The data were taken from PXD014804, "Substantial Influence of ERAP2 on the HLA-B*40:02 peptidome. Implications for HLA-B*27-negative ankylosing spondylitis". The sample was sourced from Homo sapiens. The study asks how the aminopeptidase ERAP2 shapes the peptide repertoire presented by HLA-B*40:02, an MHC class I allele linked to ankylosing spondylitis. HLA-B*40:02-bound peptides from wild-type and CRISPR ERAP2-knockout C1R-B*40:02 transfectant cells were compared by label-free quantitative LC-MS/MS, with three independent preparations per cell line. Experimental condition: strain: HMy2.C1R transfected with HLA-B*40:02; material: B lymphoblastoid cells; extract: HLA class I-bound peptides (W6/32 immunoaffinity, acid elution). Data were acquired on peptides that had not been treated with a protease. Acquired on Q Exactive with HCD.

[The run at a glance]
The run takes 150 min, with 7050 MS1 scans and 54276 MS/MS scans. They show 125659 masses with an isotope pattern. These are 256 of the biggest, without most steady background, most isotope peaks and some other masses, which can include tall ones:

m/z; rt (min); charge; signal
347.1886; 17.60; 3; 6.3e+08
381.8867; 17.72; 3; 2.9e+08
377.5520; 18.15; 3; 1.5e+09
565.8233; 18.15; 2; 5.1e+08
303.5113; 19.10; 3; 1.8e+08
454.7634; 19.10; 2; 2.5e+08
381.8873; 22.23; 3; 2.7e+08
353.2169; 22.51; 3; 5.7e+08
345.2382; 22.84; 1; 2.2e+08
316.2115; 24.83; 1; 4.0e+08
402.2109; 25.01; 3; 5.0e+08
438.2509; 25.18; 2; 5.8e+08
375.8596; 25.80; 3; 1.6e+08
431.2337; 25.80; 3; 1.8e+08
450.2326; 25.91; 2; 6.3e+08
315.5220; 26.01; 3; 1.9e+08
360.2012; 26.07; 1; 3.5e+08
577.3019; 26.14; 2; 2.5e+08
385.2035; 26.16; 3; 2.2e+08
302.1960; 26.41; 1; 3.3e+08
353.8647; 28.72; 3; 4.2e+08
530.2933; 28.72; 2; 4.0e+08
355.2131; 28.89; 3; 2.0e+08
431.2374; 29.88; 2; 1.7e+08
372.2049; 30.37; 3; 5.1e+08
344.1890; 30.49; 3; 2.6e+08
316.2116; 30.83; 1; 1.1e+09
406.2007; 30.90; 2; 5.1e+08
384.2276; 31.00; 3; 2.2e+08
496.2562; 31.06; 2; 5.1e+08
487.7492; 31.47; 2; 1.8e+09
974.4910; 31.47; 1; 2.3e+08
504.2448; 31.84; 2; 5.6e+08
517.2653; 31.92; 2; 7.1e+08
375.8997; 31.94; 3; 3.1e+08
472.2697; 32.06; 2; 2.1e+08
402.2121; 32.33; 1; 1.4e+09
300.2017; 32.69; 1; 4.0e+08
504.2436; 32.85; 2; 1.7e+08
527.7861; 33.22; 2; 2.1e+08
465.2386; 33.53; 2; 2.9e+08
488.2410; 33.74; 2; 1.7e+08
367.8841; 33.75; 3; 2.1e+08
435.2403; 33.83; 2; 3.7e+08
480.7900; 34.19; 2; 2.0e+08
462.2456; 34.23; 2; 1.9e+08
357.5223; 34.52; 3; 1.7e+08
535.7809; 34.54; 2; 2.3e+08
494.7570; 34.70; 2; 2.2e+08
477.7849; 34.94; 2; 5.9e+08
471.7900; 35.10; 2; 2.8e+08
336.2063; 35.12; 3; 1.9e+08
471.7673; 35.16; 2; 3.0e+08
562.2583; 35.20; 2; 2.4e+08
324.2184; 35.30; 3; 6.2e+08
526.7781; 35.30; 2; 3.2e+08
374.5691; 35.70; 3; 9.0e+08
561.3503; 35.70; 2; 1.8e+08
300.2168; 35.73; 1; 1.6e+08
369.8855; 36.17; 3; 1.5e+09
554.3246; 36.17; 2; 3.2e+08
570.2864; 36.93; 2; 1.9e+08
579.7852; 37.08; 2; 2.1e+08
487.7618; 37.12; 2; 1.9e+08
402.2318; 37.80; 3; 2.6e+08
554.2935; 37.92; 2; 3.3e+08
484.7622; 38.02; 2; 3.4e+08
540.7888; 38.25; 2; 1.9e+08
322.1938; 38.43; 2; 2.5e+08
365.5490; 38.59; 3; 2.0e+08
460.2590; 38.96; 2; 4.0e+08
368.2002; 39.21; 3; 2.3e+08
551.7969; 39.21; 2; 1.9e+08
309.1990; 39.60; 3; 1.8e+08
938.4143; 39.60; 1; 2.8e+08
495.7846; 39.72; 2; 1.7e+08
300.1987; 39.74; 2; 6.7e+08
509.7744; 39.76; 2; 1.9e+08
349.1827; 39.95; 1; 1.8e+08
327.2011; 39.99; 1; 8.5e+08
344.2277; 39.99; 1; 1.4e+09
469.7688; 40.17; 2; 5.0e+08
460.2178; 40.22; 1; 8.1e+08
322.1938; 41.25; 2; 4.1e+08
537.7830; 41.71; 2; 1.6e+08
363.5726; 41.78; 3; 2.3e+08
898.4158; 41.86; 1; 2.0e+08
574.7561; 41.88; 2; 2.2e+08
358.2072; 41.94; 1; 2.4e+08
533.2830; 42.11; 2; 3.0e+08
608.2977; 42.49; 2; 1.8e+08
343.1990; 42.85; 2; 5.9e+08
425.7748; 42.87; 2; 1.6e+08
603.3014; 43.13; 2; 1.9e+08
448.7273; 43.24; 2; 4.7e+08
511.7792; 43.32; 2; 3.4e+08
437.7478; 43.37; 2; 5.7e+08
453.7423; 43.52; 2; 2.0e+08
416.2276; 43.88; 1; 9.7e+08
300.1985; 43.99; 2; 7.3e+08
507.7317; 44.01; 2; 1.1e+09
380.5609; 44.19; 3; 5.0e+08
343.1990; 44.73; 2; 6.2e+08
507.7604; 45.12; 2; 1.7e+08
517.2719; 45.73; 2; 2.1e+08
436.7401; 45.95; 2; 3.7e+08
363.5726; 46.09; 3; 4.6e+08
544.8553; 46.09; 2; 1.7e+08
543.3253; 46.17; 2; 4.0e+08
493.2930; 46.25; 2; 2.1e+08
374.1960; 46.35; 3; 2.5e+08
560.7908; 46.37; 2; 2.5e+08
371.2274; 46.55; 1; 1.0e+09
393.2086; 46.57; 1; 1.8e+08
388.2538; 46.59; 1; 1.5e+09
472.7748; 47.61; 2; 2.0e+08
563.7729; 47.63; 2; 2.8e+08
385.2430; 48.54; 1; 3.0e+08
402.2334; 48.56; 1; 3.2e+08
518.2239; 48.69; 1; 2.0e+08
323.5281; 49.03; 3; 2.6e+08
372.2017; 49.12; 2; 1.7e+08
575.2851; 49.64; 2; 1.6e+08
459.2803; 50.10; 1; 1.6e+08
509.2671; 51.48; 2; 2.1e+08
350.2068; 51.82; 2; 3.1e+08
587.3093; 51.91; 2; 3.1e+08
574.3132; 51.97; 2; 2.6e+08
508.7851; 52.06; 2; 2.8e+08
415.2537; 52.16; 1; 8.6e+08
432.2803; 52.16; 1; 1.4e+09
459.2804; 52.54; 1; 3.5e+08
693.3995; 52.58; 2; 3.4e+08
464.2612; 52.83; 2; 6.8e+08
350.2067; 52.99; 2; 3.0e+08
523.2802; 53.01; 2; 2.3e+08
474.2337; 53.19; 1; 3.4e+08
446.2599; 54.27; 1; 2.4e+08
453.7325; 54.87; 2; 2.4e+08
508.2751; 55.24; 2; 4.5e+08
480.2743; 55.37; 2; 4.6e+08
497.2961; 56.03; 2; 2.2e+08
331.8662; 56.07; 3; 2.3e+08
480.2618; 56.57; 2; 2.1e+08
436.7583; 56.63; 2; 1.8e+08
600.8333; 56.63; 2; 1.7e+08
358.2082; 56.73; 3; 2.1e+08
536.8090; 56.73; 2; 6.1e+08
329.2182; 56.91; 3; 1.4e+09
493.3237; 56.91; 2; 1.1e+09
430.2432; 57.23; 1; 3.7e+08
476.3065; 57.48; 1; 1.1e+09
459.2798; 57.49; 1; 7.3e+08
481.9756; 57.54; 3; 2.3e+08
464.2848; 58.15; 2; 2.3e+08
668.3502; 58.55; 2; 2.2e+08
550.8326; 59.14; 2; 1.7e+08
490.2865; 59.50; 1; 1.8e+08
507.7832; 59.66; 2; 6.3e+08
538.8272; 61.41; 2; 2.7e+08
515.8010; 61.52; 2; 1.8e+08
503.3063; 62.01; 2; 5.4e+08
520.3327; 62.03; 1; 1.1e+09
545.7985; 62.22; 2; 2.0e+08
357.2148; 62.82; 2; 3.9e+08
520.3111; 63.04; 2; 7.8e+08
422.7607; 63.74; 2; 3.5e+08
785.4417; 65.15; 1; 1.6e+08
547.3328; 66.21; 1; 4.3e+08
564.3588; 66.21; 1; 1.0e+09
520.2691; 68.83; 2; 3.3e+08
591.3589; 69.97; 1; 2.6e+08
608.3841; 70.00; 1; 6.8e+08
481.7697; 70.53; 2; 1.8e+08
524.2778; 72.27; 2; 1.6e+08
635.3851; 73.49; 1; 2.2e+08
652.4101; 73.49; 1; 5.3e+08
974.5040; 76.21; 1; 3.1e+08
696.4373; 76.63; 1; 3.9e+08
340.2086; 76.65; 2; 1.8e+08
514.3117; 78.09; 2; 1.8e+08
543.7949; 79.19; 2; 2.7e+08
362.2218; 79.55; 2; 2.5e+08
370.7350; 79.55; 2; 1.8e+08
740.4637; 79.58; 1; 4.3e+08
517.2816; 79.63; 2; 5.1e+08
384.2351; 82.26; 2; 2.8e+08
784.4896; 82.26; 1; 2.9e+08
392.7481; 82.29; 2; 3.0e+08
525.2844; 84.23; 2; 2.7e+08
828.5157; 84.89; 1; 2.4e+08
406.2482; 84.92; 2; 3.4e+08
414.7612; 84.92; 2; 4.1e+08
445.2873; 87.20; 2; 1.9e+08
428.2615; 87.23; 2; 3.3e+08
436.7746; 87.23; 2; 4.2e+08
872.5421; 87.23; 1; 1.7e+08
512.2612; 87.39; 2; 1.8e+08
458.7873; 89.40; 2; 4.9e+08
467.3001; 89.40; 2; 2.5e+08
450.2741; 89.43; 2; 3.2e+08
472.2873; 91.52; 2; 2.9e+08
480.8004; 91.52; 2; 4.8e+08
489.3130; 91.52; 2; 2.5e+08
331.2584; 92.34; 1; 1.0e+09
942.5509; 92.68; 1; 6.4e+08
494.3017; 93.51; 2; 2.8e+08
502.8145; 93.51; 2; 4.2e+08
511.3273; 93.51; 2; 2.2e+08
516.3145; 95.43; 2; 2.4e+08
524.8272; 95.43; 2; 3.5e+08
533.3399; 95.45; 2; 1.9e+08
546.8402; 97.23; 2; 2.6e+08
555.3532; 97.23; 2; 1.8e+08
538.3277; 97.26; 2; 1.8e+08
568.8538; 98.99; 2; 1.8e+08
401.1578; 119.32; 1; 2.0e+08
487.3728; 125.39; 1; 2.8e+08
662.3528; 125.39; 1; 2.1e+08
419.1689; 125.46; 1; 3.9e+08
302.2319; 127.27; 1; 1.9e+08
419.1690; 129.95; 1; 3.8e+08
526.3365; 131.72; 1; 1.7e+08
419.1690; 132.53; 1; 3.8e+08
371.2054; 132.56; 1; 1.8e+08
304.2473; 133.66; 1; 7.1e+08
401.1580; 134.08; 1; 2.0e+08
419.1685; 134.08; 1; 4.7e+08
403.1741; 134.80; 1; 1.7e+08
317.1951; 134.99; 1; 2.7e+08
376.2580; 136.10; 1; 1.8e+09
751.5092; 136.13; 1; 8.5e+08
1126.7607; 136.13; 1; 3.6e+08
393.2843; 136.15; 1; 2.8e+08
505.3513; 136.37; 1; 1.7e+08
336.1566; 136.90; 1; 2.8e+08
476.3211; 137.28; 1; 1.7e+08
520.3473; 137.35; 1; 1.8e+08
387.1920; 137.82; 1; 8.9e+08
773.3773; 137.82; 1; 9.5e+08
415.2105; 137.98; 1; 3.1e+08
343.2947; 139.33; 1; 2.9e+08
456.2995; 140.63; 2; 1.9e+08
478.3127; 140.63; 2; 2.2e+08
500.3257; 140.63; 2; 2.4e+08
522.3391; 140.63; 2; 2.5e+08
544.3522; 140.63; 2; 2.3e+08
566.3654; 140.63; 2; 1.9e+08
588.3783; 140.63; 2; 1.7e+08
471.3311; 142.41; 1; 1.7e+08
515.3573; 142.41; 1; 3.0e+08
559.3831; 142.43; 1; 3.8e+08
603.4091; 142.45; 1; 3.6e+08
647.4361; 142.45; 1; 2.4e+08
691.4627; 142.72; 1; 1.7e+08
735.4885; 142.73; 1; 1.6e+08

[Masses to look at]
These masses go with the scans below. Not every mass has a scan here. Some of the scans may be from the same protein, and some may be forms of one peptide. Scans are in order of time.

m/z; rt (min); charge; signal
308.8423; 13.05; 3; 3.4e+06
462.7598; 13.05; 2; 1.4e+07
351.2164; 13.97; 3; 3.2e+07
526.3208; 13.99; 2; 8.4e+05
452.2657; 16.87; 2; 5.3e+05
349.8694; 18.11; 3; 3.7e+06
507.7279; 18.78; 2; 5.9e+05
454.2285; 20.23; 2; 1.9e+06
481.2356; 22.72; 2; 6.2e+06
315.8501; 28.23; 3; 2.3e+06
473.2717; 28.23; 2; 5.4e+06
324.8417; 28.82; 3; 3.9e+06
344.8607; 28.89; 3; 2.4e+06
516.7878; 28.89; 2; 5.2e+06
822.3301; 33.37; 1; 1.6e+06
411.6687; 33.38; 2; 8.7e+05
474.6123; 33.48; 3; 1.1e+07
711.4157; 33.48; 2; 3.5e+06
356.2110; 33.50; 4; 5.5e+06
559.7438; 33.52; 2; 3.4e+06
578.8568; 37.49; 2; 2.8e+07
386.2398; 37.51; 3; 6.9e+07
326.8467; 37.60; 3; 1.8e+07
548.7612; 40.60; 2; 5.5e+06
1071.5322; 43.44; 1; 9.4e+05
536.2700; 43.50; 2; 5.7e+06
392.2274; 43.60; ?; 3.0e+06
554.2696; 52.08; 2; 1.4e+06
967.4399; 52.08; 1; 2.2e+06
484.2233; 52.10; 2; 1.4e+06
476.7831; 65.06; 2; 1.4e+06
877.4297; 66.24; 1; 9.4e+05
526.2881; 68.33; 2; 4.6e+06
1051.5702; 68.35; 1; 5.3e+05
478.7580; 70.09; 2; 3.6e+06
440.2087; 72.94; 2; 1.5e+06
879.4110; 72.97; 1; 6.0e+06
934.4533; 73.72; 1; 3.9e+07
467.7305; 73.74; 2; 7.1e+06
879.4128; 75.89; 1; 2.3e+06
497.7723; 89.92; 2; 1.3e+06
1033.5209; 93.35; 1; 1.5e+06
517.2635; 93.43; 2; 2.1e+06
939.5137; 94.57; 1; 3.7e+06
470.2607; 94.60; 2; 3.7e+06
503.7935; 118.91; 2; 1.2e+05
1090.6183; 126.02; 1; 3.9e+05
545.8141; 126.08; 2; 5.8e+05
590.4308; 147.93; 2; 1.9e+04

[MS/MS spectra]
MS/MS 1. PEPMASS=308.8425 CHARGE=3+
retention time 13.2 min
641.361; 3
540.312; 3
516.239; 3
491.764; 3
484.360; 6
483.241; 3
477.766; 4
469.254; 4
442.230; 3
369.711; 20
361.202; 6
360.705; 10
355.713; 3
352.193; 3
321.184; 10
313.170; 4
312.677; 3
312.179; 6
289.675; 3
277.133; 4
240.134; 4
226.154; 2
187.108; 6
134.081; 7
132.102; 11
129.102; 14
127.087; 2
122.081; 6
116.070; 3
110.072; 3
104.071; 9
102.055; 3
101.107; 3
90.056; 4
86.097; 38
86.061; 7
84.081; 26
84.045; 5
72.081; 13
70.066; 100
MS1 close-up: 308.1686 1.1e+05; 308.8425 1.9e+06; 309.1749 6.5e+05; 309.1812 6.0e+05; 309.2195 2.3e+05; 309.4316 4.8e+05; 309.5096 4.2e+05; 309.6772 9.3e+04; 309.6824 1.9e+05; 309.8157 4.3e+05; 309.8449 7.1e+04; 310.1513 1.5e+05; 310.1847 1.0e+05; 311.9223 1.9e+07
Assigned peaks: y1 at 90.056; y2 at 187.108; y5 at 442.230; b6 at 641.361; b6++ at 321.184; b7++ at 369.711; b2-H2O at 240.134; b6-H2O++ at 312.179; b7-H2O++ at 360.705; a1 at 101.107; int KP at 226.154; imm P at 70.066; imm E-H2O at 84.045; imm K-NH3 at 84.081; imm E at 102.055
Candidates, best first:
1) KEKPTGPPA, 85%
2) KEGKPTPPA, 5%
Different peptides fit this precursor.

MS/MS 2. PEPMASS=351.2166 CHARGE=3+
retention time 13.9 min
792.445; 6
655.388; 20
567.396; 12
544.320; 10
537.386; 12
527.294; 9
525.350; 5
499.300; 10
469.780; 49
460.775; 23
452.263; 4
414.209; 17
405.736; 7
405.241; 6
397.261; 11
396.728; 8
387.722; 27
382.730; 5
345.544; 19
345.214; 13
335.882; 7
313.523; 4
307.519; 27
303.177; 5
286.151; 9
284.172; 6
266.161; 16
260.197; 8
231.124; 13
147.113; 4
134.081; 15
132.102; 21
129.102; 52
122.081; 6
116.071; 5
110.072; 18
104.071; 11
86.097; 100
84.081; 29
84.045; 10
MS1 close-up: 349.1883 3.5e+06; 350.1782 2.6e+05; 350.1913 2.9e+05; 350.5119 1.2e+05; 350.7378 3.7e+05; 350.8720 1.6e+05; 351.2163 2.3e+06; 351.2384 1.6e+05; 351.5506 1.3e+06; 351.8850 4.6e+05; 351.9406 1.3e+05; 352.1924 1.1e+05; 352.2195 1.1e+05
Assigned peaks: y1 at 132.102; y2 at 260.197; y4 at 525.350; b2 at 286.151; b3 at 414.209; b4 at 527.294; b5 at 655.388; b6 at 792.445; b6++ at 396.728; b7++ at 460.775; b6-H2O++ at 387.722; b7-NH3++ at 452.263; a4 at 499.300; precursor-H2O+++ at 345.214; precursor-NH3+++ at 345.544; int KH at 266.161; imm E-H2O at 84.045; imm K-NH3 at 84.081; imm L/I at 86.097; imm H at 110.072
Candidates, best first:
1) REQLKHKL, 99%

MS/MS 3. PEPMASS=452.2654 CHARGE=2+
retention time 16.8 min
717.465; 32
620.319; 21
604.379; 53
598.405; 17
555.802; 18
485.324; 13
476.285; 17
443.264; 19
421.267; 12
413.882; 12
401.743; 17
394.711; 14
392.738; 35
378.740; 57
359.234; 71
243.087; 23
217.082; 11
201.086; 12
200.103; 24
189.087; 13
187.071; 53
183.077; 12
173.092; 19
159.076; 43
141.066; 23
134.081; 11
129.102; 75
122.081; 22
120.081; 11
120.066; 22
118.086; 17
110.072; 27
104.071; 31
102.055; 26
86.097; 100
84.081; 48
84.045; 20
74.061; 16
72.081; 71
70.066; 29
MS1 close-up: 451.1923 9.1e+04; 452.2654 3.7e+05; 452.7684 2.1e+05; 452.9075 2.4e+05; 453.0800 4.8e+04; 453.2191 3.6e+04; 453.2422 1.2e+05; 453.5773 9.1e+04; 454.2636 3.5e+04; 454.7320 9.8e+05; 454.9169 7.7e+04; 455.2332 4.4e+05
Assigned peaks: y1 at 120.066; y4 at 476.285; y5 at 604.379; y6 at 717.465; y6++ at 359.234; b2 at 187.071; b7++ at 392.738; y1-H2O at 102.055; a2 at 159.076; precursor-H2O++ at 443.264; int KRTV at 485.324; imm V at 72.081; imm T at 74.061; imm E-H2O at 84.045; imm K-NH3 at 84.081; imm L/I at 86.097
Candidates, best first:
1) GEIKRTVT, 70%
2) ADIKTVRT, 30%
Different peptides fit this precursor.

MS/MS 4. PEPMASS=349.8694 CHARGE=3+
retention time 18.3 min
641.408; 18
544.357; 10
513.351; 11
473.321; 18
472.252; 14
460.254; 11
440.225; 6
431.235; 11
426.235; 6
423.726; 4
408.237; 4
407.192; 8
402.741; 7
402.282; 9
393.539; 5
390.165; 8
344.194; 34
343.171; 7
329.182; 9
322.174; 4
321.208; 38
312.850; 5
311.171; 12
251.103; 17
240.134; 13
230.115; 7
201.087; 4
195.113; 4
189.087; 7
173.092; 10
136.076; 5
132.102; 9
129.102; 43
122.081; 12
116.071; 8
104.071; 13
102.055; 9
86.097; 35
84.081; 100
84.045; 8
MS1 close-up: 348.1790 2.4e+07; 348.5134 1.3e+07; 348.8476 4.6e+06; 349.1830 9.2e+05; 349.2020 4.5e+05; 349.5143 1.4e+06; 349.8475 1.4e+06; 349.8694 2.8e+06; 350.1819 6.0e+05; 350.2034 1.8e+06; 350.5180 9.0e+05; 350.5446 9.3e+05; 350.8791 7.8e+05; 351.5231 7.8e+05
Assigned peaks: y3 at 402.282; y4 at 473.321; y5 at 544.357; y6 at 641.408; y6++ at 321.208; y7++ at 402.741; y8++ at 460.254; b3 at 407.192; b3-NH3 at 390.165; precursor-NH3+++ at 344.194; int PAA at 240.134; imm K-NH3 at 84.081; imm Y at 136.076
Candidates, best first:
1) KDYPAAKRV, 99%

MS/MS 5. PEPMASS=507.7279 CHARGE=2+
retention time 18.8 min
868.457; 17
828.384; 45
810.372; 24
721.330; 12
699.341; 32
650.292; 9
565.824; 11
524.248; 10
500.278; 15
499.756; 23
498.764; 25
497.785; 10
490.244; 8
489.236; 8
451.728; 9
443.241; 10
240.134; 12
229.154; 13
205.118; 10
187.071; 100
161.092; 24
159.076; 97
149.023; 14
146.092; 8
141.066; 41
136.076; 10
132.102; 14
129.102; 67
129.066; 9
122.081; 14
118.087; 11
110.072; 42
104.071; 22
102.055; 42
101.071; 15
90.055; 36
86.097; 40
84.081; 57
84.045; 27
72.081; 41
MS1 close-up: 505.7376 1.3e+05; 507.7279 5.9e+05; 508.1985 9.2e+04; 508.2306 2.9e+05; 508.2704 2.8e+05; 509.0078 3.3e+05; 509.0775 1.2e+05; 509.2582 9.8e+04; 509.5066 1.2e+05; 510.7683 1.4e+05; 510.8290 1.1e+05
Assigned peaks: y1 at 90.055; y2 at 161.092; y8 at 699.341; y9 at 828.384; b2 at 187.071; y9-H2O at 810.372; a2 at 159.076; imm V at 72.081; imm E-H2O at 84.045; imm E at 102.055; imm H at 110.072
Candidates, best first:
1) GEEGTHVGSAA, 90%

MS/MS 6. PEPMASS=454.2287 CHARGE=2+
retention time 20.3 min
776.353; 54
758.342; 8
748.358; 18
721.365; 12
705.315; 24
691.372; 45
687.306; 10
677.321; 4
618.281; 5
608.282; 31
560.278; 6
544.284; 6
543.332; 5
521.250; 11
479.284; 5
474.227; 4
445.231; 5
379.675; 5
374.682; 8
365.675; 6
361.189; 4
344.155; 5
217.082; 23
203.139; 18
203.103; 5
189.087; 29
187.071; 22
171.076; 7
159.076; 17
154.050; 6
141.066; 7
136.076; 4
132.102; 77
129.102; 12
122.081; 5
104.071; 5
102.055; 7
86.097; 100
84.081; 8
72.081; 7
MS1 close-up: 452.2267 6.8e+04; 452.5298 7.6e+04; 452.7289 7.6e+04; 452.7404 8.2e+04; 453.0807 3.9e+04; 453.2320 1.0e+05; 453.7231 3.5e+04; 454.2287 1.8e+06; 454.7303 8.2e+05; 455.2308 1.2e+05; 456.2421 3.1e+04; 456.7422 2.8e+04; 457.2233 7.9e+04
Assigned peaks: y1 at 132.102; y2 at 203.139; y7 at 691.372; b2 at 217.082; b4 at 474.227; b6 at 618.281; b7 at 705.315; b8 at 776.353; b7-H2O at 687.306; b7-H2O++ at 344.155; b8-H2O at 758.342; b8-H2O++ at 379.675; a2 at 189.087; a7 at 677.321; a8 at 748.358; int SA-H2O at 141.066; int SA at 159.076; imm L/I at 86.097; imm E at 102.055
Candidates, best first:
1) SETRSGSAL, 99%

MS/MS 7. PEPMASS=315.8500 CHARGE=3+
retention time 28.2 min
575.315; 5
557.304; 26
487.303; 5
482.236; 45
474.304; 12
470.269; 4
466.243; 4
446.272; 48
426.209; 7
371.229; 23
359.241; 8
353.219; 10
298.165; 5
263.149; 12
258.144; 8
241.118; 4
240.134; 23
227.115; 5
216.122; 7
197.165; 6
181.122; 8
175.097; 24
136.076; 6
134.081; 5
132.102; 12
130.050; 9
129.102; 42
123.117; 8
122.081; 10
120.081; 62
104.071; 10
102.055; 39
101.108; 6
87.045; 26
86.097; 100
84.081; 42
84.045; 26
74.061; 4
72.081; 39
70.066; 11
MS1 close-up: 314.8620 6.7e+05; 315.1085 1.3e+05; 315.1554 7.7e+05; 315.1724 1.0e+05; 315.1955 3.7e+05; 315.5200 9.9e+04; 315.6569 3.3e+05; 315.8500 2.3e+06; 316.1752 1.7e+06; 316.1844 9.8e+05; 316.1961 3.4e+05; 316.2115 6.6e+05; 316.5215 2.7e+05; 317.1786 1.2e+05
Assigned peaks: y1 at 132.102; y3 at 359.241; y4 at 446.272; y5 at 575.315; b2 at 258.144; b3 at 371.229; y5-H2O at 557.304; b2-H2O at 240.134; b2-NH3 at 241.118; b3-H2O at 353.219; a1 at 101.108; imm E-H2O at 84.045; imm K-NH3 at 84.081; imm L/I at 86.097; imm E at 102.055
Candidates, best first:
1) KELESRAL, 99%

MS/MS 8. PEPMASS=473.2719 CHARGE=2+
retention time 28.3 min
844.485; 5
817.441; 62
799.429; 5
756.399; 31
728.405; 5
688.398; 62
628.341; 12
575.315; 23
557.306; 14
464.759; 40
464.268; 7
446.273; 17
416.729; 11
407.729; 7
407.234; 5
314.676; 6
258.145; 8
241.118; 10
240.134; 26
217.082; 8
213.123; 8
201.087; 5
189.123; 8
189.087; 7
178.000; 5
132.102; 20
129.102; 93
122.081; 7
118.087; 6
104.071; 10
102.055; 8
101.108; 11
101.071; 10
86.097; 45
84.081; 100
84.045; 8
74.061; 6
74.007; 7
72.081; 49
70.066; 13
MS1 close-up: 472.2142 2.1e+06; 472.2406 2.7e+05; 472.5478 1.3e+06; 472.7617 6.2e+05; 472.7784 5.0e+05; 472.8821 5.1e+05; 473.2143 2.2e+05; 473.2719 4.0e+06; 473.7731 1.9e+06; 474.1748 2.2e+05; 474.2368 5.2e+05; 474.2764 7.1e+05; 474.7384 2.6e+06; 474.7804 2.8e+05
The same neutral mass as scan 7, in a different charge state and at about the same time. The peaks in common include scan 7's b2, y1, y4 and y5.
Assigned peaks: y1 at 132.102; y4 at 446.273; y5 at 575.315; y6 at 688.398; y7 at 817.441; b2 at 258.145; b7++ at 407.729; y5-H2O at 557.306; y7-H2O at 799.429; b2-H2O at 240.134; b2-NH3 at 241.118; a1 at 101.108; precursor-H2O++ at 464.268; precursor-NH3++ at 464.759; int ES-CO at 189.087; int ES at 217.082; imm E-H2O at 84.045; imm K-NH3 at 84.081; imm L/I at 86.097; imm E at 102.055
Candidates, best first:
1) KELESRAL, 99%

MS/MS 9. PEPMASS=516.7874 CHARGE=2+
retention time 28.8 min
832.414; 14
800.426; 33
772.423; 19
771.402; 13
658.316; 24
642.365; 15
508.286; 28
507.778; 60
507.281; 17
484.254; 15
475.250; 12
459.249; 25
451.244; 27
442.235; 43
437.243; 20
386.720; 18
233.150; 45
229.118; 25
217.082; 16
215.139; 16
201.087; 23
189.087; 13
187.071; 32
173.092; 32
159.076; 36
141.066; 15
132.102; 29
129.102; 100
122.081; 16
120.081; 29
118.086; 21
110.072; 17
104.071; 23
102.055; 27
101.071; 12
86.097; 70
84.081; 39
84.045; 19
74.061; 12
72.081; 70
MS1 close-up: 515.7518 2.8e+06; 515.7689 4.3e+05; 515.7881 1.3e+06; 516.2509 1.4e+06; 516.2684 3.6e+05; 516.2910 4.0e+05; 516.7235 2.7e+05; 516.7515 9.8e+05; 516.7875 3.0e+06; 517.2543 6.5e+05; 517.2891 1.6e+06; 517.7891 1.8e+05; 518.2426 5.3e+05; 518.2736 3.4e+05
Assigned peaks: y1 at 132.102; y2 at 233.150; b7 at 800.426; b8++ at 451.244; y2-H2O at 215.139; b8-H2O++ at 442.235; precursor-H2O++ at 507.778; imm V at 72.081; imm T at 74.061; imm E-H2O at 84.045; imm K-NH3 at 84.081; imm L/I at 86.097; imm E at 102.055
Candidates, best first:
1) REKEVSATL, 90%

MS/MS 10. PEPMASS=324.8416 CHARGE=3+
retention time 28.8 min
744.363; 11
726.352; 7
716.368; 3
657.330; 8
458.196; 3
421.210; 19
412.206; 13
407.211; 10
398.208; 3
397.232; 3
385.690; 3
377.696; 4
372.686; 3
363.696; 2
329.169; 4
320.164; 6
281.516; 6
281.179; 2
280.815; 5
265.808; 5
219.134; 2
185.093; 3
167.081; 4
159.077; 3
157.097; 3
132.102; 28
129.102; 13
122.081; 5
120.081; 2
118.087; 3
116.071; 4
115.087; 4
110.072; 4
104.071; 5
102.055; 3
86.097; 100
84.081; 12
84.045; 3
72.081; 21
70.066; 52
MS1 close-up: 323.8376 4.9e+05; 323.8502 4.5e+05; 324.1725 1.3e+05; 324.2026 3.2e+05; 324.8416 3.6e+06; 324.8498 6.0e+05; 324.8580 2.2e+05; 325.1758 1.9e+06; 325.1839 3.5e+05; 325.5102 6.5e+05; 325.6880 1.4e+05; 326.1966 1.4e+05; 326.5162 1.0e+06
Assigned peaks: y1 at 132.102; y2 at 219.134; b4 at 458.196; b6 at 657.330; b6++ at 329.169; b7++ at 377.696; b8++ at 421.210; b6-H2O++ at 320.164; b8-H2O++ at 412.206; a2 at 159.077; int PS-CO at 157.097; int PS-H2O at 167.081; int PS at 185.093; imm P at 70.066; imm E-H2O at 84.045; imm K-NH3 at 84.081; imm L/I at 86.097; imm E at 102.055
Candidates, best first:
1) GERDKAPSL, 99%

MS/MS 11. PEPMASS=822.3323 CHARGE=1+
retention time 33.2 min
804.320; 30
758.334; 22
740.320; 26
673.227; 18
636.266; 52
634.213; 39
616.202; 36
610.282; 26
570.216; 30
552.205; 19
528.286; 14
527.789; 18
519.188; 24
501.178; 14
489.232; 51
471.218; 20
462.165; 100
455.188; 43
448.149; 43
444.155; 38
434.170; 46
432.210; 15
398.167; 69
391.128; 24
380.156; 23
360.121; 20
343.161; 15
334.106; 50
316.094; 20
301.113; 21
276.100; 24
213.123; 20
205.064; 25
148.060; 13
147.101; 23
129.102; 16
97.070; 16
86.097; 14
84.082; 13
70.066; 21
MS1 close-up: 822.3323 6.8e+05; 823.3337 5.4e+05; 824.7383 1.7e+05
Assigned peaks: y5 at 432.210; y6 at 489.232; y7 at 636.266; b3 at 334.106; b4 at 391.128; b5 at 462.165; b6 at 519.188; b7 at 634.213; y4-H2O at 343.161; y6-H2O at 471.218; b5-CH4SO at 398.167; b5-H2O at 444.155; b6-CH4SO at 455.188; b6-H2O at 501.178; b7-CH4SO at 570.216; b7-H2O at 616.202; b8-H2O at 673.227; a5 at 434.170; precursor-CH4SO at 758.334; precursor-H2O at 804.320; int M[Oxidation]G at 205.064; int M[Oxidation]GA at 276.100; int GAGD at 301.113; imm L/I at 86.097
Candidates, best first:
1) GEM[Oxidation]GAGDGL, 99%

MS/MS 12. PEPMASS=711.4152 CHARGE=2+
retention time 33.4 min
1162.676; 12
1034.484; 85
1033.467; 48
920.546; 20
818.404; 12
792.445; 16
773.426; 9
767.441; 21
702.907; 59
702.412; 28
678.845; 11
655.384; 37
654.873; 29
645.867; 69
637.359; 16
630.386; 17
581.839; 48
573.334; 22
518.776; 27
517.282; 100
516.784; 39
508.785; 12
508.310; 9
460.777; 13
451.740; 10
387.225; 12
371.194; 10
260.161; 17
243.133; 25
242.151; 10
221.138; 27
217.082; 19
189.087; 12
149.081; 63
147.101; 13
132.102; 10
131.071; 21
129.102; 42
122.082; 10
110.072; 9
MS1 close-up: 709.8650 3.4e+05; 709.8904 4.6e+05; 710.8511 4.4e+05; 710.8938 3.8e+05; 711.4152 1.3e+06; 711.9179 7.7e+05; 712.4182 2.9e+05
Relative to scan 2, the neutral mass is about 370.19 Da heavier. The peaks in common include that scan's b5, b6, b7++ and y1. Moved by the same mass: that scan's y2 to 630.386 (y5 here).
Assigned peaks: y1 at 132.102; y2 at 260.161; y5 at 630.386; y6 at 767.441; b5 at 655.384; b6 at 792.445; b7 at 920.546; b7++ at 460.777; b9 at 1162.676; b9++ at 581.839; b10++ at 645.867; y2-H2O at 242.151; y2-NH3 at 243.133; y3-H2O at 371.194; b8-H2O++ at 508.310; b9-NH3++ at 573.334; b10-NH3++ at 637.359; precursor-H2O++ at 702.412; precursor-NH3++ at 702.907; imm H at 110.072
Candidates, best first:
1) REQLKHKLEQL, 99%

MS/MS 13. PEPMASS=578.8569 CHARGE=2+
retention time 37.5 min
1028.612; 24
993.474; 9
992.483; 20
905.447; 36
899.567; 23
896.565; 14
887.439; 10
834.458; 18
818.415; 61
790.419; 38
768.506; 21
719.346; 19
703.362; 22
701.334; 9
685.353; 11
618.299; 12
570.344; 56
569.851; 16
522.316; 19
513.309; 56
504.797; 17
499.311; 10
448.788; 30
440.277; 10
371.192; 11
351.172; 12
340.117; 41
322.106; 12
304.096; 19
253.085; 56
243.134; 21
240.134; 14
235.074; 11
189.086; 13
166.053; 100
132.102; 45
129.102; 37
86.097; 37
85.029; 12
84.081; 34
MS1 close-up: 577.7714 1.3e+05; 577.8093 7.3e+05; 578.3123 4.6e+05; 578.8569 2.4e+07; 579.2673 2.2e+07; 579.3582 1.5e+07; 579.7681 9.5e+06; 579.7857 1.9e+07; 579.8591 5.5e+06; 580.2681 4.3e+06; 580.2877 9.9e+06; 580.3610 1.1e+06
Assigned peaks: y1 at 132.102; y7 at 899.567; y8 at 1028.612; b6 at 768.506; b7 at 896.565; b7++ at 448.788; b8++ at 513.309; y2-H2O at 243.134; y3-H2O at 371.192; b2-H2O at 240.134; b7-NH3++ at 440.277; b8-NH3++ at 504.797; precursor-H2O++ at 569.851; precursor-NH3++ at 570.344; imm K-NH3 at 84.081; imm L/I at 86.097
Candidates, best first:
1) KEKRIIQEL, 99%

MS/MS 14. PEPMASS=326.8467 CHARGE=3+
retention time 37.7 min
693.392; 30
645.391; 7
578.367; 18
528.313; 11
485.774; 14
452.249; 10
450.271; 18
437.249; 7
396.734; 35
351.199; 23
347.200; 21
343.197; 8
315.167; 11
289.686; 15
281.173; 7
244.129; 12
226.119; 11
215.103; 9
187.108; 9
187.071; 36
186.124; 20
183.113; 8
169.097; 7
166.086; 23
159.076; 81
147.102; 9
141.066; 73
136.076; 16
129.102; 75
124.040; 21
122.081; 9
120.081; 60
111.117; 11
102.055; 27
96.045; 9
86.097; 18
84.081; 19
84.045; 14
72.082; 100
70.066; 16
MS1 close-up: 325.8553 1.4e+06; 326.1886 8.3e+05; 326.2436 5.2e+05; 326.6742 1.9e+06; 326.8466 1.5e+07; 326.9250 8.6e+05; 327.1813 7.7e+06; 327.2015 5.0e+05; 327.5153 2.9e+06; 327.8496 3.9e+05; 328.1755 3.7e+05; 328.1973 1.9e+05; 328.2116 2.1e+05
Assigned peaks: y1 at 166.086; y3 at 351.199; y4 at 450.271; y5 at 578.367; y5++ at 289.686; y6 at 693.392; y6++ at 347.200; y7++ at 396.734; b2 at 187.071; y5-NH3++ at 281.173; y8-H2O++ at 452.249; a2 at 159.076; int GK at 186.124; int VD-CO at 187.108; int VD at 215.103; int DK at 244.129; int VDK at 343.197; imm V at 72.082; imm E-H2O at 84.045; imm K-NH3 at 84.081; imm E at 102.055; imm F at 120.081
Candidates, best first:
1) GEVDKVGKF, 99%

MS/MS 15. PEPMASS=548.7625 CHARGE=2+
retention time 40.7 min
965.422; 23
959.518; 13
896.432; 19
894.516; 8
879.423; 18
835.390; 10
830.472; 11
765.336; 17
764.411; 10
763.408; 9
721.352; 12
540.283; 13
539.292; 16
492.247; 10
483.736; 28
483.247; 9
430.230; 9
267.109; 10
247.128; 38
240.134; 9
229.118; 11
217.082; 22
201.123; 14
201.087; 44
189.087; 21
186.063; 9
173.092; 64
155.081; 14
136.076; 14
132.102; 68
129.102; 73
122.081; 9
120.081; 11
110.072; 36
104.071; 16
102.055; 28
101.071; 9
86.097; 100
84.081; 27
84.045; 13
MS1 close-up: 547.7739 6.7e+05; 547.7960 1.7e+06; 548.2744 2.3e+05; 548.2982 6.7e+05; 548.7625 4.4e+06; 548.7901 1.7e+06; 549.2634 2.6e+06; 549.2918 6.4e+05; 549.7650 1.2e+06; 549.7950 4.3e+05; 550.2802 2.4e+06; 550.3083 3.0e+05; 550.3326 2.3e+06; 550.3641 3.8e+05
Assigned peaks: y1 at 132.102; y2 at 247.128; y7 at 896.432; b2 at 201.087; b4 at 430.230; b6 at 721.352; b8 at 965.422; y2-H2O at 229.118; a2 at 173.092; imm E-H2O at 84.045; imm K-NH3 at 84.081; imm L/I at 86.097; imm Q at 101.071; imm E at 102.055; imm Y at 136.076
Candidates, best first:
1) AEKTYQEDL, 99%

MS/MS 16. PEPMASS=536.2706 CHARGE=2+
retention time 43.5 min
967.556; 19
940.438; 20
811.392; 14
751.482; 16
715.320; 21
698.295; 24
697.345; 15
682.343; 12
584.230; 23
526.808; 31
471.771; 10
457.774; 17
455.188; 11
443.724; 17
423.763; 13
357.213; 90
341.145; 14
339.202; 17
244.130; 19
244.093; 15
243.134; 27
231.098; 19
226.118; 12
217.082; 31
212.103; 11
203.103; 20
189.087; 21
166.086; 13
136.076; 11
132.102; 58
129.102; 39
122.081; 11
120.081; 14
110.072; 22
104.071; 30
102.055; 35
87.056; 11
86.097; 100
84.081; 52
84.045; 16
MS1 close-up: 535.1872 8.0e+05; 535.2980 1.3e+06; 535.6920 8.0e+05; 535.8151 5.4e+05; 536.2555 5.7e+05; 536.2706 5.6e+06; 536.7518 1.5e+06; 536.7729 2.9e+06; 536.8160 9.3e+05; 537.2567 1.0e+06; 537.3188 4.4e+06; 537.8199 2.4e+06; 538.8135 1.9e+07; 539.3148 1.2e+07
Assigned peaks: y1 at 132.102; y6 at 715.320; b2 at 244.130; b3 at 357.213; b6 at 697.345; b7 at 811.392; b8 at 940.438; y2-H2O at 243.134; y6-NH3 at 698.295; b2-H2O at 226.118; b3-H2O at 339.202; int PN at 212.103; int NE at 244.093; int PNE at 341.145; int PNEN at 455.188; int PNENE at 584.230; imm E-H2O at 84.045; imm K-NH3 at 84.081; imm L/I at 86.097; imm N at 87.056; imm E at 102.055
Candidates, best first:
1) KDIPNENEL, 99%

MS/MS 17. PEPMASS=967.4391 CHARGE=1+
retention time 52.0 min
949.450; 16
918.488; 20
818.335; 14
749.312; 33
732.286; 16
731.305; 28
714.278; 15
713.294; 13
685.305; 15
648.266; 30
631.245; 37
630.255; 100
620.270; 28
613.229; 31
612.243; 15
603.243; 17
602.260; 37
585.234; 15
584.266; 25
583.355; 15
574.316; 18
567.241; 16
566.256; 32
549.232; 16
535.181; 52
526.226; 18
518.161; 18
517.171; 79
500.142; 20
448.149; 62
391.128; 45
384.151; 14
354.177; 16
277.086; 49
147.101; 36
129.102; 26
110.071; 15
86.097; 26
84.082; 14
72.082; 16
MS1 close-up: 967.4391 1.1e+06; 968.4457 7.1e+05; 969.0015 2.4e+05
Assigned peaks: b2 at 277.086; b3 at 391.128; b4 at 448.149; b5 at 535.181; b6 at 648.266; b7 at 749.312; b4-CH4SO at 384.151; b5-H2O at 517.171; b6-CH4SO at 584.266; b6-H2O at 630.255; b6-NH3 at 631.245; b7-H2O at 731.305; b7-NH3 at 732.286; b8-H2O at 818.335; a6 at 620.270; imm L/I at 86.097
Candidates, best first:
1) M[Oxidation]ENGSITSI, 99%

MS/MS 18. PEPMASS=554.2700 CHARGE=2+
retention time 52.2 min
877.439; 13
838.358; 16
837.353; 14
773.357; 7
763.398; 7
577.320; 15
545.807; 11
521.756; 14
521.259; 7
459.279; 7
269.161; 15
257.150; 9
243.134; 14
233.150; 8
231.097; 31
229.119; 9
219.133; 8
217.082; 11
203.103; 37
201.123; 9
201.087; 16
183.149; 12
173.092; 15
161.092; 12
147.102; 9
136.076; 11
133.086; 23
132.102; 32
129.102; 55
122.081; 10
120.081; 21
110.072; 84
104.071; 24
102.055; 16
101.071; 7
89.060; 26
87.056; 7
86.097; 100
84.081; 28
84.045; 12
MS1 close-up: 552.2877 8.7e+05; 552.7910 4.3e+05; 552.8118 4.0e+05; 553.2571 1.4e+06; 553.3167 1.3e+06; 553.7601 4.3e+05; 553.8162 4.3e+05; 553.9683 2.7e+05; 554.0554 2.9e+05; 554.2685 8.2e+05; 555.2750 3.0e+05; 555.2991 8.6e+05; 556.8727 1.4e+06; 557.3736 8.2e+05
Assigned peaks: y1 at 132.102; y2 at 233.150; y5 at 577.320; y6 at 763.398; y7 at 877.439; b2 at 231.097; a2 at 203.103; imm E-H2O at 84.045; imm K-NH3 at 84.081; imm L/I at 86.097; imm N at 87.056; imm E at 102.055
Candidates, best first:
1) TENWSKETL, 99%

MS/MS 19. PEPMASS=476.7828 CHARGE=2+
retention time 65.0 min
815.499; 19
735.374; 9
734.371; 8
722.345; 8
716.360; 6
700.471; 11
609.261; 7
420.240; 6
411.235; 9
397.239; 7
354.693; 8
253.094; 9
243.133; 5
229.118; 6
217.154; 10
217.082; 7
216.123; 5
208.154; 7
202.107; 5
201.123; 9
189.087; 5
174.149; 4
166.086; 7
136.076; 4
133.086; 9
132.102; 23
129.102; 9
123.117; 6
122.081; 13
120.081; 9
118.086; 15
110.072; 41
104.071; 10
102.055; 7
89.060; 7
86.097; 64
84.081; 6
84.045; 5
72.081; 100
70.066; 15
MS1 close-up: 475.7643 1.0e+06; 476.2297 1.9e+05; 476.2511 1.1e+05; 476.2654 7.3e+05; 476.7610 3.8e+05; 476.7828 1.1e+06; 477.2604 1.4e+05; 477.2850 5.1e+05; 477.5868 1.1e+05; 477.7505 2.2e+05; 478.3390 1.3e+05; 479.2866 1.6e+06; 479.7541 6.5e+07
Assigned peaks: y1 at 132.102; y6 at 700.471; y7 at 815.499; b2 at 253.094; b6++ at 354.693; b7++ at 411.235; int LS at 201.123; imm V at 72.081; imm L/I at 86.097; imm H at 110.072
Candidates, best first:
1) HDVRLSLL, 95%

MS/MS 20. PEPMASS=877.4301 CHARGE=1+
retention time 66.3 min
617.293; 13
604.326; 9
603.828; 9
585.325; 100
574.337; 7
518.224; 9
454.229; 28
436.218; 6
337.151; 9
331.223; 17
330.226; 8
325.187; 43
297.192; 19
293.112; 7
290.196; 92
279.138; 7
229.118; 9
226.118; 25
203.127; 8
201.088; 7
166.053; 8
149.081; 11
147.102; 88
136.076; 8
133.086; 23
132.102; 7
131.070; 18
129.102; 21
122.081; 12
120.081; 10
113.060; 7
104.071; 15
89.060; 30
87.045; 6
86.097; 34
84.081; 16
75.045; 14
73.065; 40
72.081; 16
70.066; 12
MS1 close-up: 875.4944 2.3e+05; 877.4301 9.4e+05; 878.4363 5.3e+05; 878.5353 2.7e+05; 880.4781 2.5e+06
Assigned peaks: y1 at 132.102; y6 at 585.325; b2 at 293.112; b5 at 518.224; b6 at 617.293; int PGA at 226.118; int PGAV at 325.187; int PGAVE at 454.229; imm P at 70.066; imm V at 72.081; imm L/I at 86.097; imm Y at 136.076
Candidates, best first:
1) YEPGAVEL, 98%

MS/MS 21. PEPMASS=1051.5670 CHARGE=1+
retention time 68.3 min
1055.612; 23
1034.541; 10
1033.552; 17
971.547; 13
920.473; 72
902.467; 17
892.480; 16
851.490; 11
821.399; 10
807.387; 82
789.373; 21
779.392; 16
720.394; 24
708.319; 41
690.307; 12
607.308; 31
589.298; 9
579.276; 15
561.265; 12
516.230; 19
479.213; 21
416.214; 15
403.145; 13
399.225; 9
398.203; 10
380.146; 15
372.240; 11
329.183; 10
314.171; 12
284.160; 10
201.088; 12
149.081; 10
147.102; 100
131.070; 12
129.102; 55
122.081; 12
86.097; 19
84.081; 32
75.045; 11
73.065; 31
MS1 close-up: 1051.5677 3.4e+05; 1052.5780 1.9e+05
Assigned peaks: y7 at 851.490; b2 at 201.088; b3 at 329.183; b4 at 416.214; b5 at 579.276; b6 at 708.319; b7 at 807.387; b8 at 920.473; b4-H2O at 398.203; b5-H2O at 561.265; b6-H2O at 690.307; b7-H2O at 789.373; b8-H2O at 902.467; a7 at 779.392; a8 at 892.480; precursor-H2O at 1033.552; precursor-NH3 at 1034.541; int SYE at 380.146; int SYEV at 479.213; imm K-NH3 at 84.081; imm L/I at 86.097
Candidates, best first:
1) AEKSYEVLL, 99%

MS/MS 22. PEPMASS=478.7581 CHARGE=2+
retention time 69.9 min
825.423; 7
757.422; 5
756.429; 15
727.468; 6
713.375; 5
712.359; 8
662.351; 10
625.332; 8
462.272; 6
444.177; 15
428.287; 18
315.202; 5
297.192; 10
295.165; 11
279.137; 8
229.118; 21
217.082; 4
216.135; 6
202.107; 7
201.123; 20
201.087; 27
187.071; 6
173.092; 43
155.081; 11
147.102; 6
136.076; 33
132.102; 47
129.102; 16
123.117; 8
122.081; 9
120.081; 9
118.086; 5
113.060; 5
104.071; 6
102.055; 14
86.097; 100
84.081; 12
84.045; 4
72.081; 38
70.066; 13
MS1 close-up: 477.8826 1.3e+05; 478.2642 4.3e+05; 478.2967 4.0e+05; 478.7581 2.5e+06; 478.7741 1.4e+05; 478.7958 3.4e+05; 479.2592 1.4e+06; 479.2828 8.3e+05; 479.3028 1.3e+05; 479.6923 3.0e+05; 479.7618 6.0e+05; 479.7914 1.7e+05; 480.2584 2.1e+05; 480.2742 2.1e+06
Assigned peaks: y1 at 132.102; y2 at 295.165; y6 at 756.429; b2 at 201.087; b6 at 662.351; a2 at 173.092; int SK at 216.135; int ES at 217.082; int SKV-H2O at 297.192; int SKV at 315.202; int SKVF at 462.272; imm V at 72.081; imm E-H2O at 84.045; imm K-NH3 at 84.081; imm L/I at 86.097; imm E at 102.055; imm F at 120.081; imm Y at 136.076
Candidates, best first:
1) AESKVFYL, 90%

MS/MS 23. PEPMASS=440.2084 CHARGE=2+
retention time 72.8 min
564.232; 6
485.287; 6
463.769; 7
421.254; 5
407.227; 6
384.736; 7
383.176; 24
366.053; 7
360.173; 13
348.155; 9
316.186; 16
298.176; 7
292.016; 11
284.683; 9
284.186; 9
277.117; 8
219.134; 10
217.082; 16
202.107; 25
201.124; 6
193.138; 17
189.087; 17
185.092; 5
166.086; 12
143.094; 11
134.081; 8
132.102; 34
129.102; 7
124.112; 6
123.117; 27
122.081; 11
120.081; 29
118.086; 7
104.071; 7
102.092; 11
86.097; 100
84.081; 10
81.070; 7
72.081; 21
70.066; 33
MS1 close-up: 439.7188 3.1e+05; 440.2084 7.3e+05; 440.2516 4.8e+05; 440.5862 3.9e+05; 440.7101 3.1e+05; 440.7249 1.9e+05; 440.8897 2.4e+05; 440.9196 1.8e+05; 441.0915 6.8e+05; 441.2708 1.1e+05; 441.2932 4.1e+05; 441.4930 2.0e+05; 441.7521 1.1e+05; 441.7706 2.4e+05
Assigned peaks: y1 at 132.102; y2 at 219.134; y3 at 316.186; b2 at 217.082; b5 at 564.232; y2-H2O at 201.124; y3-H2O at 298.176; a2 at 189.087; int PS at 185.092; int EF at 277.117; int FEA at 348.155; imm P at 70.066; imm L/I at 86.097; imm F at 120.081
Candidates, best first:
1) SEFEAPSL, 90%

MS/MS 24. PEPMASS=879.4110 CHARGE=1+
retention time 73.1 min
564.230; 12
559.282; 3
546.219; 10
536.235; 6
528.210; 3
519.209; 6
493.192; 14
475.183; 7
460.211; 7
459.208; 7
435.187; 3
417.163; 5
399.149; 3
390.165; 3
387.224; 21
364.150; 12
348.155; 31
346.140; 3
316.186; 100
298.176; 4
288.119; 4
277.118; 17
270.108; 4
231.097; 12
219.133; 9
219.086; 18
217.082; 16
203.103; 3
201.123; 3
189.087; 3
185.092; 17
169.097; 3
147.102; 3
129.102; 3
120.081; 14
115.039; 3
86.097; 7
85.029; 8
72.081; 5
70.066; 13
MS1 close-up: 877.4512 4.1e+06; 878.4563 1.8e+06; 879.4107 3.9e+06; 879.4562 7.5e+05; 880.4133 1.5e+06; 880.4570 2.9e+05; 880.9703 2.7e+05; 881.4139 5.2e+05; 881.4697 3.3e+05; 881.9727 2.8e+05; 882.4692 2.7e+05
Same neutral mass as scan 23, at another charge and at about the same time. Shared peaks include scan 23's b2, b5, y2 and y3.
Assigned peaks: y2 at 219.133; y3 at 316.186; y4 at 387.224; b2 at 217.082; b3 at 364.150; b4 at 493.192; b5 at 564.230; y2-H2O at 201.123; y3-H2O at 298.176; b4-H2O at 475.183; b5-H2O at 546.219; a2 at 189.087; a5 at 536.235; int AP at 169.097; int PS at 185.092; int EF at 277.118; int FEA at 348.155; imm P at 70.066; imm L/I at 86.097; imm F at 120.081
Candidates, best first:
1) SEFEAPSL, 80%
2) EFSEAPLS, 15%
Different peptides fit this precursor.

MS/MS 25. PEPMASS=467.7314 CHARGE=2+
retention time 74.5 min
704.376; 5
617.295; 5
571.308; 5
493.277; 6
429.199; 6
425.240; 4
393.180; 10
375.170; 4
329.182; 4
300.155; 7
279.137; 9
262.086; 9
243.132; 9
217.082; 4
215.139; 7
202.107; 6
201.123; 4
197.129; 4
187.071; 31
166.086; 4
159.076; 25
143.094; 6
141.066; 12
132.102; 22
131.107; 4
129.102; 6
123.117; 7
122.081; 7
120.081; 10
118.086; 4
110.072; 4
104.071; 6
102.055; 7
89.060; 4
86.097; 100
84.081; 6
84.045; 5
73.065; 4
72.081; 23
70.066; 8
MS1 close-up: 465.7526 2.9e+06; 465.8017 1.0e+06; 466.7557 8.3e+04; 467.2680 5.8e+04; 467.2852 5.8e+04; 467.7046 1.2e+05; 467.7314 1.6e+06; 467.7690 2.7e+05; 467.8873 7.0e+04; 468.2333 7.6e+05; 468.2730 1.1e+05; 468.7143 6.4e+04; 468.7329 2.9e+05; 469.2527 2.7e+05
Assigned peaks: y1 at 132.102; y2 at 279.137; y3 at 393.180; b2 at 187.071; b3 at 300.155; b4 at 429.199; y2-CH4SO at 215.139; y3-CH4SO at 329.182; y3-H2O at 375.170; y5-CH4SO at 571.308; y5-H2O at 617.295; a2 at 159.076; int EI at 243.132; int NM[Oxidation] at 262.086; imm E-H2O at 84.045; imm L/I at 86.097; imm E at 102.055
Candidates, best first:
1) GEIEINM[Oxidation]L, 99%

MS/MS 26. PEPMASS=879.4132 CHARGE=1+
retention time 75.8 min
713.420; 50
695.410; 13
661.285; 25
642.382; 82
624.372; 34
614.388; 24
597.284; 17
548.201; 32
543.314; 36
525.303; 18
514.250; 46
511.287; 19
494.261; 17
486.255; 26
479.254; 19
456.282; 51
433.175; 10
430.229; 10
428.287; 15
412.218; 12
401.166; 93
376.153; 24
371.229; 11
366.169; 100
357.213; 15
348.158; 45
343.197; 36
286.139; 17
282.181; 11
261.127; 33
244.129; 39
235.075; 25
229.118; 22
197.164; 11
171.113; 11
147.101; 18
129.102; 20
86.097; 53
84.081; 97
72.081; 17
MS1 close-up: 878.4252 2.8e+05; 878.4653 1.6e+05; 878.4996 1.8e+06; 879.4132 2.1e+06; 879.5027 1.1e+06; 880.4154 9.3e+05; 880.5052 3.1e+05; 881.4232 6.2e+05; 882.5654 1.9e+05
Assigned peaks: y3 at 366.169; y4 at 479.254; b3 at 286.139; b4 at 401.166; b5 at 514.250; b6 at 661.285; y3-H2O at 348.158; b6-CH4SO at 597.284; a5 at 486.255; int DIM[Oxidation] at 376.153; imm L/I at 86.097
Candidates, best first:
1) GDIDIM[Oxidation]SL, 60%
2) AVDDIM[Oxidation]VT, 35%
Different peptides fit this precursor.

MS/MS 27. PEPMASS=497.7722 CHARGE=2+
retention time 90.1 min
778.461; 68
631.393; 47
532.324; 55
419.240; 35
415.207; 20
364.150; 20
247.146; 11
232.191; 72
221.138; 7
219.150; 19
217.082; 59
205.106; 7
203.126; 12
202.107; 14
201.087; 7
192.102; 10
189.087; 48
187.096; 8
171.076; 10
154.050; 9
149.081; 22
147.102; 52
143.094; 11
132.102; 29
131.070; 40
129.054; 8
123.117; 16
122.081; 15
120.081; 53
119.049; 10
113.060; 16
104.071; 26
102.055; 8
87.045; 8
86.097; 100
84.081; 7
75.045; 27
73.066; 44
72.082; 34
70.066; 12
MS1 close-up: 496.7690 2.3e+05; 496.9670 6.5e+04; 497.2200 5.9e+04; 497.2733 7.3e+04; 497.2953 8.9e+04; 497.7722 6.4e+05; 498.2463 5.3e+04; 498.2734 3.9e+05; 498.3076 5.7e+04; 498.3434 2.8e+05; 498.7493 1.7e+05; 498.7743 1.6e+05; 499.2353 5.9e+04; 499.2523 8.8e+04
Assigned peaks: y3 at 419.240; y4 at 532.324; y5 at 631.393; y6 at 778.461; b2 at 217.082; b3 at 364.150; a2 at 189.087; int FV-CO at 219.150; int FV at 247.146; imm P at 70.066; imm V at 72.082; imm L/I at 86.097; imm E at 102.055; imm F at 120.081
Candidates, best first:
1) SEFVLPRF, 99%

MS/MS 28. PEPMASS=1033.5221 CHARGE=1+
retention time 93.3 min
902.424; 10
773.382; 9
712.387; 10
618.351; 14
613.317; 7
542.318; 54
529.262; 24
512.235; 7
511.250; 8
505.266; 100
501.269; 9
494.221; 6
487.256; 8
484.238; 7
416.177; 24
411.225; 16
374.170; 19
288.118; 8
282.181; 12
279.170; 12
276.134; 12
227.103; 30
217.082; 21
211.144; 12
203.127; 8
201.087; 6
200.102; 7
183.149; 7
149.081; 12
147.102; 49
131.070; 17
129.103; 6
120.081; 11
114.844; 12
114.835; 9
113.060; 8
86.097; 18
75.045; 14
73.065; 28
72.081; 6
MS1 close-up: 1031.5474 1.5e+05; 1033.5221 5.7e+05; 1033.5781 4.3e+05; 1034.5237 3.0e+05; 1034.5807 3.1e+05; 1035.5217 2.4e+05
Assigned peaks: y2 at 279.170; y4 at 505.266; y5 at 618.351; b2 at 217.082; b3 at 288.118; b4 at 416.177; b5 at 529.262; b8 at 902.424; y4-H2O at 487.256; b5-H2O at 511.250; b5-NH3 at 512.235; a5 at 501.269; int LP-CO at 183.149; int AQ at 200.102; int EA at 201.087; int LP at 211.144; int PE at 227.103; int PEF at 374.170; imm L/I at 86.097; imm F at 120.081
Candidates, best first:
1) SEAQLPEFL, 99%

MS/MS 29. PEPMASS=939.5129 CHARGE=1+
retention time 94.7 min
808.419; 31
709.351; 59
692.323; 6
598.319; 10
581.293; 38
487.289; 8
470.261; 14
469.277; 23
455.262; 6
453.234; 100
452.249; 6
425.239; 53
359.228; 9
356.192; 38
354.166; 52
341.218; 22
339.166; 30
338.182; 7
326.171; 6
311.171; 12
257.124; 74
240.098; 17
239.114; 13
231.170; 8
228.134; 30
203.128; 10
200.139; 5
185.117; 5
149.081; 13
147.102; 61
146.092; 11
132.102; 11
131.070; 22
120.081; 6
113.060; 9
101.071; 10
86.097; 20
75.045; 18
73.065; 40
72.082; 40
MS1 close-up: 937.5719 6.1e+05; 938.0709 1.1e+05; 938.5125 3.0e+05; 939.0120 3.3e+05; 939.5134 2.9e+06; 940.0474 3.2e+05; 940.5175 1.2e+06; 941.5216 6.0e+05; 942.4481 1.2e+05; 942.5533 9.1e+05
Assigned peaks: y1 at 132.102; y2 at 231.170; y3 at 359.228; y4 at 487.289; b3 at 354.166; b4 at 453.234; b5 at 581.293; b6 at 709.351; b7 at 808.419; y3-H2O at 341.218; y4-H2O at 469.277; y4-NH3 at 470.261; b6-NH3 at 692.323; a3 at 326.171; a4 at 425.239; int VQ-CO at 200.139; int VQ at 228.134; int QQ at 257.124; int VQQ at 356.192; int VQQV at 455.262; imm V at 72.082; imm L/I at 86.097; imm Q at 101.071
Candidates, best first:
1) [Gln->pyro-Glu]-QELVQQVL, 99%

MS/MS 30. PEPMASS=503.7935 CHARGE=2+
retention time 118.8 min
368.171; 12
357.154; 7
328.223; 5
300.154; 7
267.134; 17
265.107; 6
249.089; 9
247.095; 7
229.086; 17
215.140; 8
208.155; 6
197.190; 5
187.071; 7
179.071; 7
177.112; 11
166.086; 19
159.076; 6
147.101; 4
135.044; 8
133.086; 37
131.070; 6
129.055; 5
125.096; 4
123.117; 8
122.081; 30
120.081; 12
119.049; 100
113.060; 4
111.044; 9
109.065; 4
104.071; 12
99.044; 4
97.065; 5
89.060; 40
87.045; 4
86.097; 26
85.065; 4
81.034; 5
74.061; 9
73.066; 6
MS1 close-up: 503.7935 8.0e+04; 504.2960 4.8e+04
Assigned peaks: y1 at 166.086; y2 at 267.134; b2 at 187.071; b3 at 300.154; a2 at 159.076; imm T at 74.061; imm L/I at 86.097; imm F at 120.081
Candidates, best first:
1) GELLTLITF, 95%

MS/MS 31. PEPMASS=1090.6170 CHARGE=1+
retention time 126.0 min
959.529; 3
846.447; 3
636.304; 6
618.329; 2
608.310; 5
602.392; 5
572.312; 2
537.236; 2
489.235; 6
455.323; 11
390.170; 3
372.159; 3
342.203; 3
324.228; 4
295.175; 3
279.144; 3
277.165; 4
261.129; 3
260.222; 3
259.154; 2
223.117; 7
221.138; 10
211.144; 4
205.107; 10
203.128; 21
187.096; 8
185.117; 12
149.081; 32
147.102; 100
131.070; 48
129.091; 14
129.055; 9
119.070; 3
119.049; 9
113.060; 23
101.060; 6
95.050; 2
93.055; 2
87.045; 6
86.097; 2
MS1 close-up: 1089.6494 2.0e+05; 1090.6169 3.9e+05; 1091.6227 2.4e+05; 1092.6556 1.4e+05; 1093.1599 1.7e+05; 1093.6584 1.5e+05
Assigned peaks: y4 at 455.323; y5 at 602.392; b3 at 342.203; b4 at 489.235; b5 at 636.304; b7 at 846.447; b8 at 959.529; b5-CH4SO at 572.312; a5 at 608.310; imm L/I at 86.097
Candidates, best first:
1) VELM[Oxidation]FPLLL, 90%

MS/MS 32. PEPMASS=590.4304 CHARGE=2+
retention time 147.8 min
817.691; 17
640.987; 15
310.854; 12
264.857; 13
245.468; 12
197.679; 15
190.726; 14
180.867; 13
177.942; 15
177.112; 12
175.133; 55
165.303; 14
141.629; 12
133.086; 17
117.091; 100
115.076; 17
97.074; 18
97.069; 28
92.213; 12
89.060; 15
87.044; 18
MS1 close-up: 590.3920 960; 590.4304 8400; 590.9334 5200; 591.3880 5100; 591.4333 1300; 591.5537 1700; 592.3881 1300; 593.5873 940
Assigned peaks: nothing assigned
Candidates, best first: unidentified

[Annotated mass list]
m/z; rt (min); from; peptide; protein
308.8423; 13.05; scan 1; KEKPTGPPA; AIF1
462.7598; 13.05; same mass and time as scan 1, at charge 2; KEKPTGPPA; AIF1
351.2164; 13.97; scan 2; REQLKHKL; MYC
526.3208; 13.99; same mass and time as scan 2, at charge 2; REQLKHKL; MYC
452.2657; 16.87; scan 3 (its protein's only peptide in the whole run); GEIKRTVT (uncertain); ZNF592 (or a close relative), if the peptide is right (rests on one peptide)
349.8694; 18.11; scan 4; KDYPAAKRV; MYC
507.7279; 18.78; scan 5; GEEGTHVGSAA; BCKDHA
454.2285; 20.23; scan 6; SETRSGSAL; PIGG
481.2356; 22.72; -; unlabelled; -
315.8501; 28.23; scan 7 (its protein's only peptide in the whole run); KELESRAL; CCAR1 (rests on one peptide)
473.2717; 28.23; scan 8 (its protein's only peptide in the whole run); KELESRAL; CCAR1 (rests on one peptide)
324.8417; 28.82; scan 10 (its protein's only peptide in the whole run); GERDKAPSL; TEDC2 (rests on one peptide)
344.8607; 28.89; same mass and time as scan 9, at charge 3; REKEVSATL; PCNT
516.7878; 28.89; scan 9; REKEVSATL; PCNT
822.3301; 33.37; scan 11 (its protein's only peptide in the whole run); GEM[Oxidation]GAGDGL; CDC42SE1 (rests on one peptide)
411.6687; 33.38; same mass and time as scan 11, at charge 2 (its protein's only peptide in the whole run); GEM[Oxidation]GAGDGL; CDC42SE1 (rests on one peptide)
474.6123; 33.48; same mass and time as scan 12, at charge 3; REQLKHKLEQL; MYC
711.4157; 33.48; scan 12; REQLKHKLEQL; MYC
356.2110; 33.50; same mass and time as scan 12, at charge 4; REQLKHKLEQL; MYC
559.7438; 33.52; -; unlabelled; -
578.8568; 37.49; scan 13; KEKRIIQEL; SACS
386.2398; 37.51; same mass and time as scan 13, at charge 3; KEKRIIQEL; SACS
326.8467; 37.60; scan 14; GEVDKVGKF; SACS
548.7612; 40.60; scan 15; AEKTYQEDL; PCNT
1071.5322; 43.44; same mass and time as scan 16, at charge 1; KDIPNENEL; AP2B1
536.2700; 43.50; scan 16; KDIPNENEL; AP2B1
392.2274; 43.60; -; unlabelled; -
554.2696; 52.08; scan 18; TENWSKETL; SACS
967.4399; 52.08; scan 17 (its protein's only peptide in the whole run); M[Oxidation]ENGSITSI; EIF2B3 (rests on one peptide)
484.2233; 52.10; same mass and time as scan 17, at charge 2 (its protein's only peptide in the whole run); M[Oxidation]ENGSITSI; EIF2B3 (rests on one peptide)
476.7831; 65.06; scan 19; HDVRLSLL; UBR3
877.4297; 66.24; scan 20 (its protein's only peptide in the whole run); YEPGAVEL; TMEM38A (rests on one peptide)
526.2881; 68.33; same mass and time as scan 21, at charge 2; AEKSYEVLL; UBR3
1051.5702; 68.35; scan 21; AEKSYEVLL; UBR3
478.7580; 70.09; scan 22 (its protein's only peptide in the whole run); AESKVFYL; YWHAZ (rests on one peptide)
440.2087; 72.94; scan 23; SEFEAPSL; RNF19A
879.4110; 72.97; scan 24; SEFEAPSL (uncertain); RNF19A, if the peptide is right
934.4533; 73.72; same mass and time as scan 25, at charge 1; GEIEINM[Oxidation]L; PHF12
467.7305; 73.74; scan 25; GEIEINM[Oxidation]L; PHF12
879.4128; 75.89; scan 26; GDIDIM[Oxidation]SL (uncertain); AIF1, if the peptide is right
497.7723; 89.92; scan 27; SEFVLPRF; UBR3
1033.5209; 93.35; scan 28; SEAQLPEFL; SACS
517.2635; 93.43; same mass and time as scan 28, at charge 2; SEAQLPEFL; SACS
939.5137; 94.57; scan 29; [Gln->pyro-Glu]-QELVQQVL; AP2B1 (or a close relative)
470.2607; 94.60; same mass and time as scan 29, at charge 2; [Gln->pyro-Glu]-QELVQQVL; AP2B1 (or a close relative)
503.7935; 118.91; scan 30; GELLTLITF; CPLANE1
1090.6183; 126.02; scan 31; VELM[Oxidation]FPLLL; RDH11
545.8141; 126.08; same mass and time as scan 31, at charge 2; VELM[Oxidation]FPLLL; RDH11
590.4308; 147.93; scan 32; unlabelled; -

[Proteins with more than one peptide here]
- Scans 2, 4 and 12: 3 peptides of Myc proto-oncogene protein (MYC, P01106). These scans cover residues 332-340 and 439-449 of its 454 residues.
- Scans 9 and 15: 2 peptides of Pericentrin (PCNT, O95613). These scans cover residues 530-538 and 2835-2843 of its 3336 residues.
- Scans 13, 14, 18 and 28: 4 peptides of Sacsin (SACS, Q9NZJ4). These scans cover residues 832-840, 916-924, 1548-1556 and 3613-3621 of its 4579 residues.
- Scans 16 and 29: 2 peptides of AP-2 complex subunit beta (AP2B1, P63010). These scans cover residues 500-507 and 842-850 of its 937 residues. 1 of the peptides could also come from a close relative.
- Scans 19, 21 and 27: 3 peptides of E3 ubiquitin-protein ligase UBR3 (UBR3, Q6ZT12). These scans cover residues 206-213, 1293-1300 and 1600-1608 of its 1888 residues.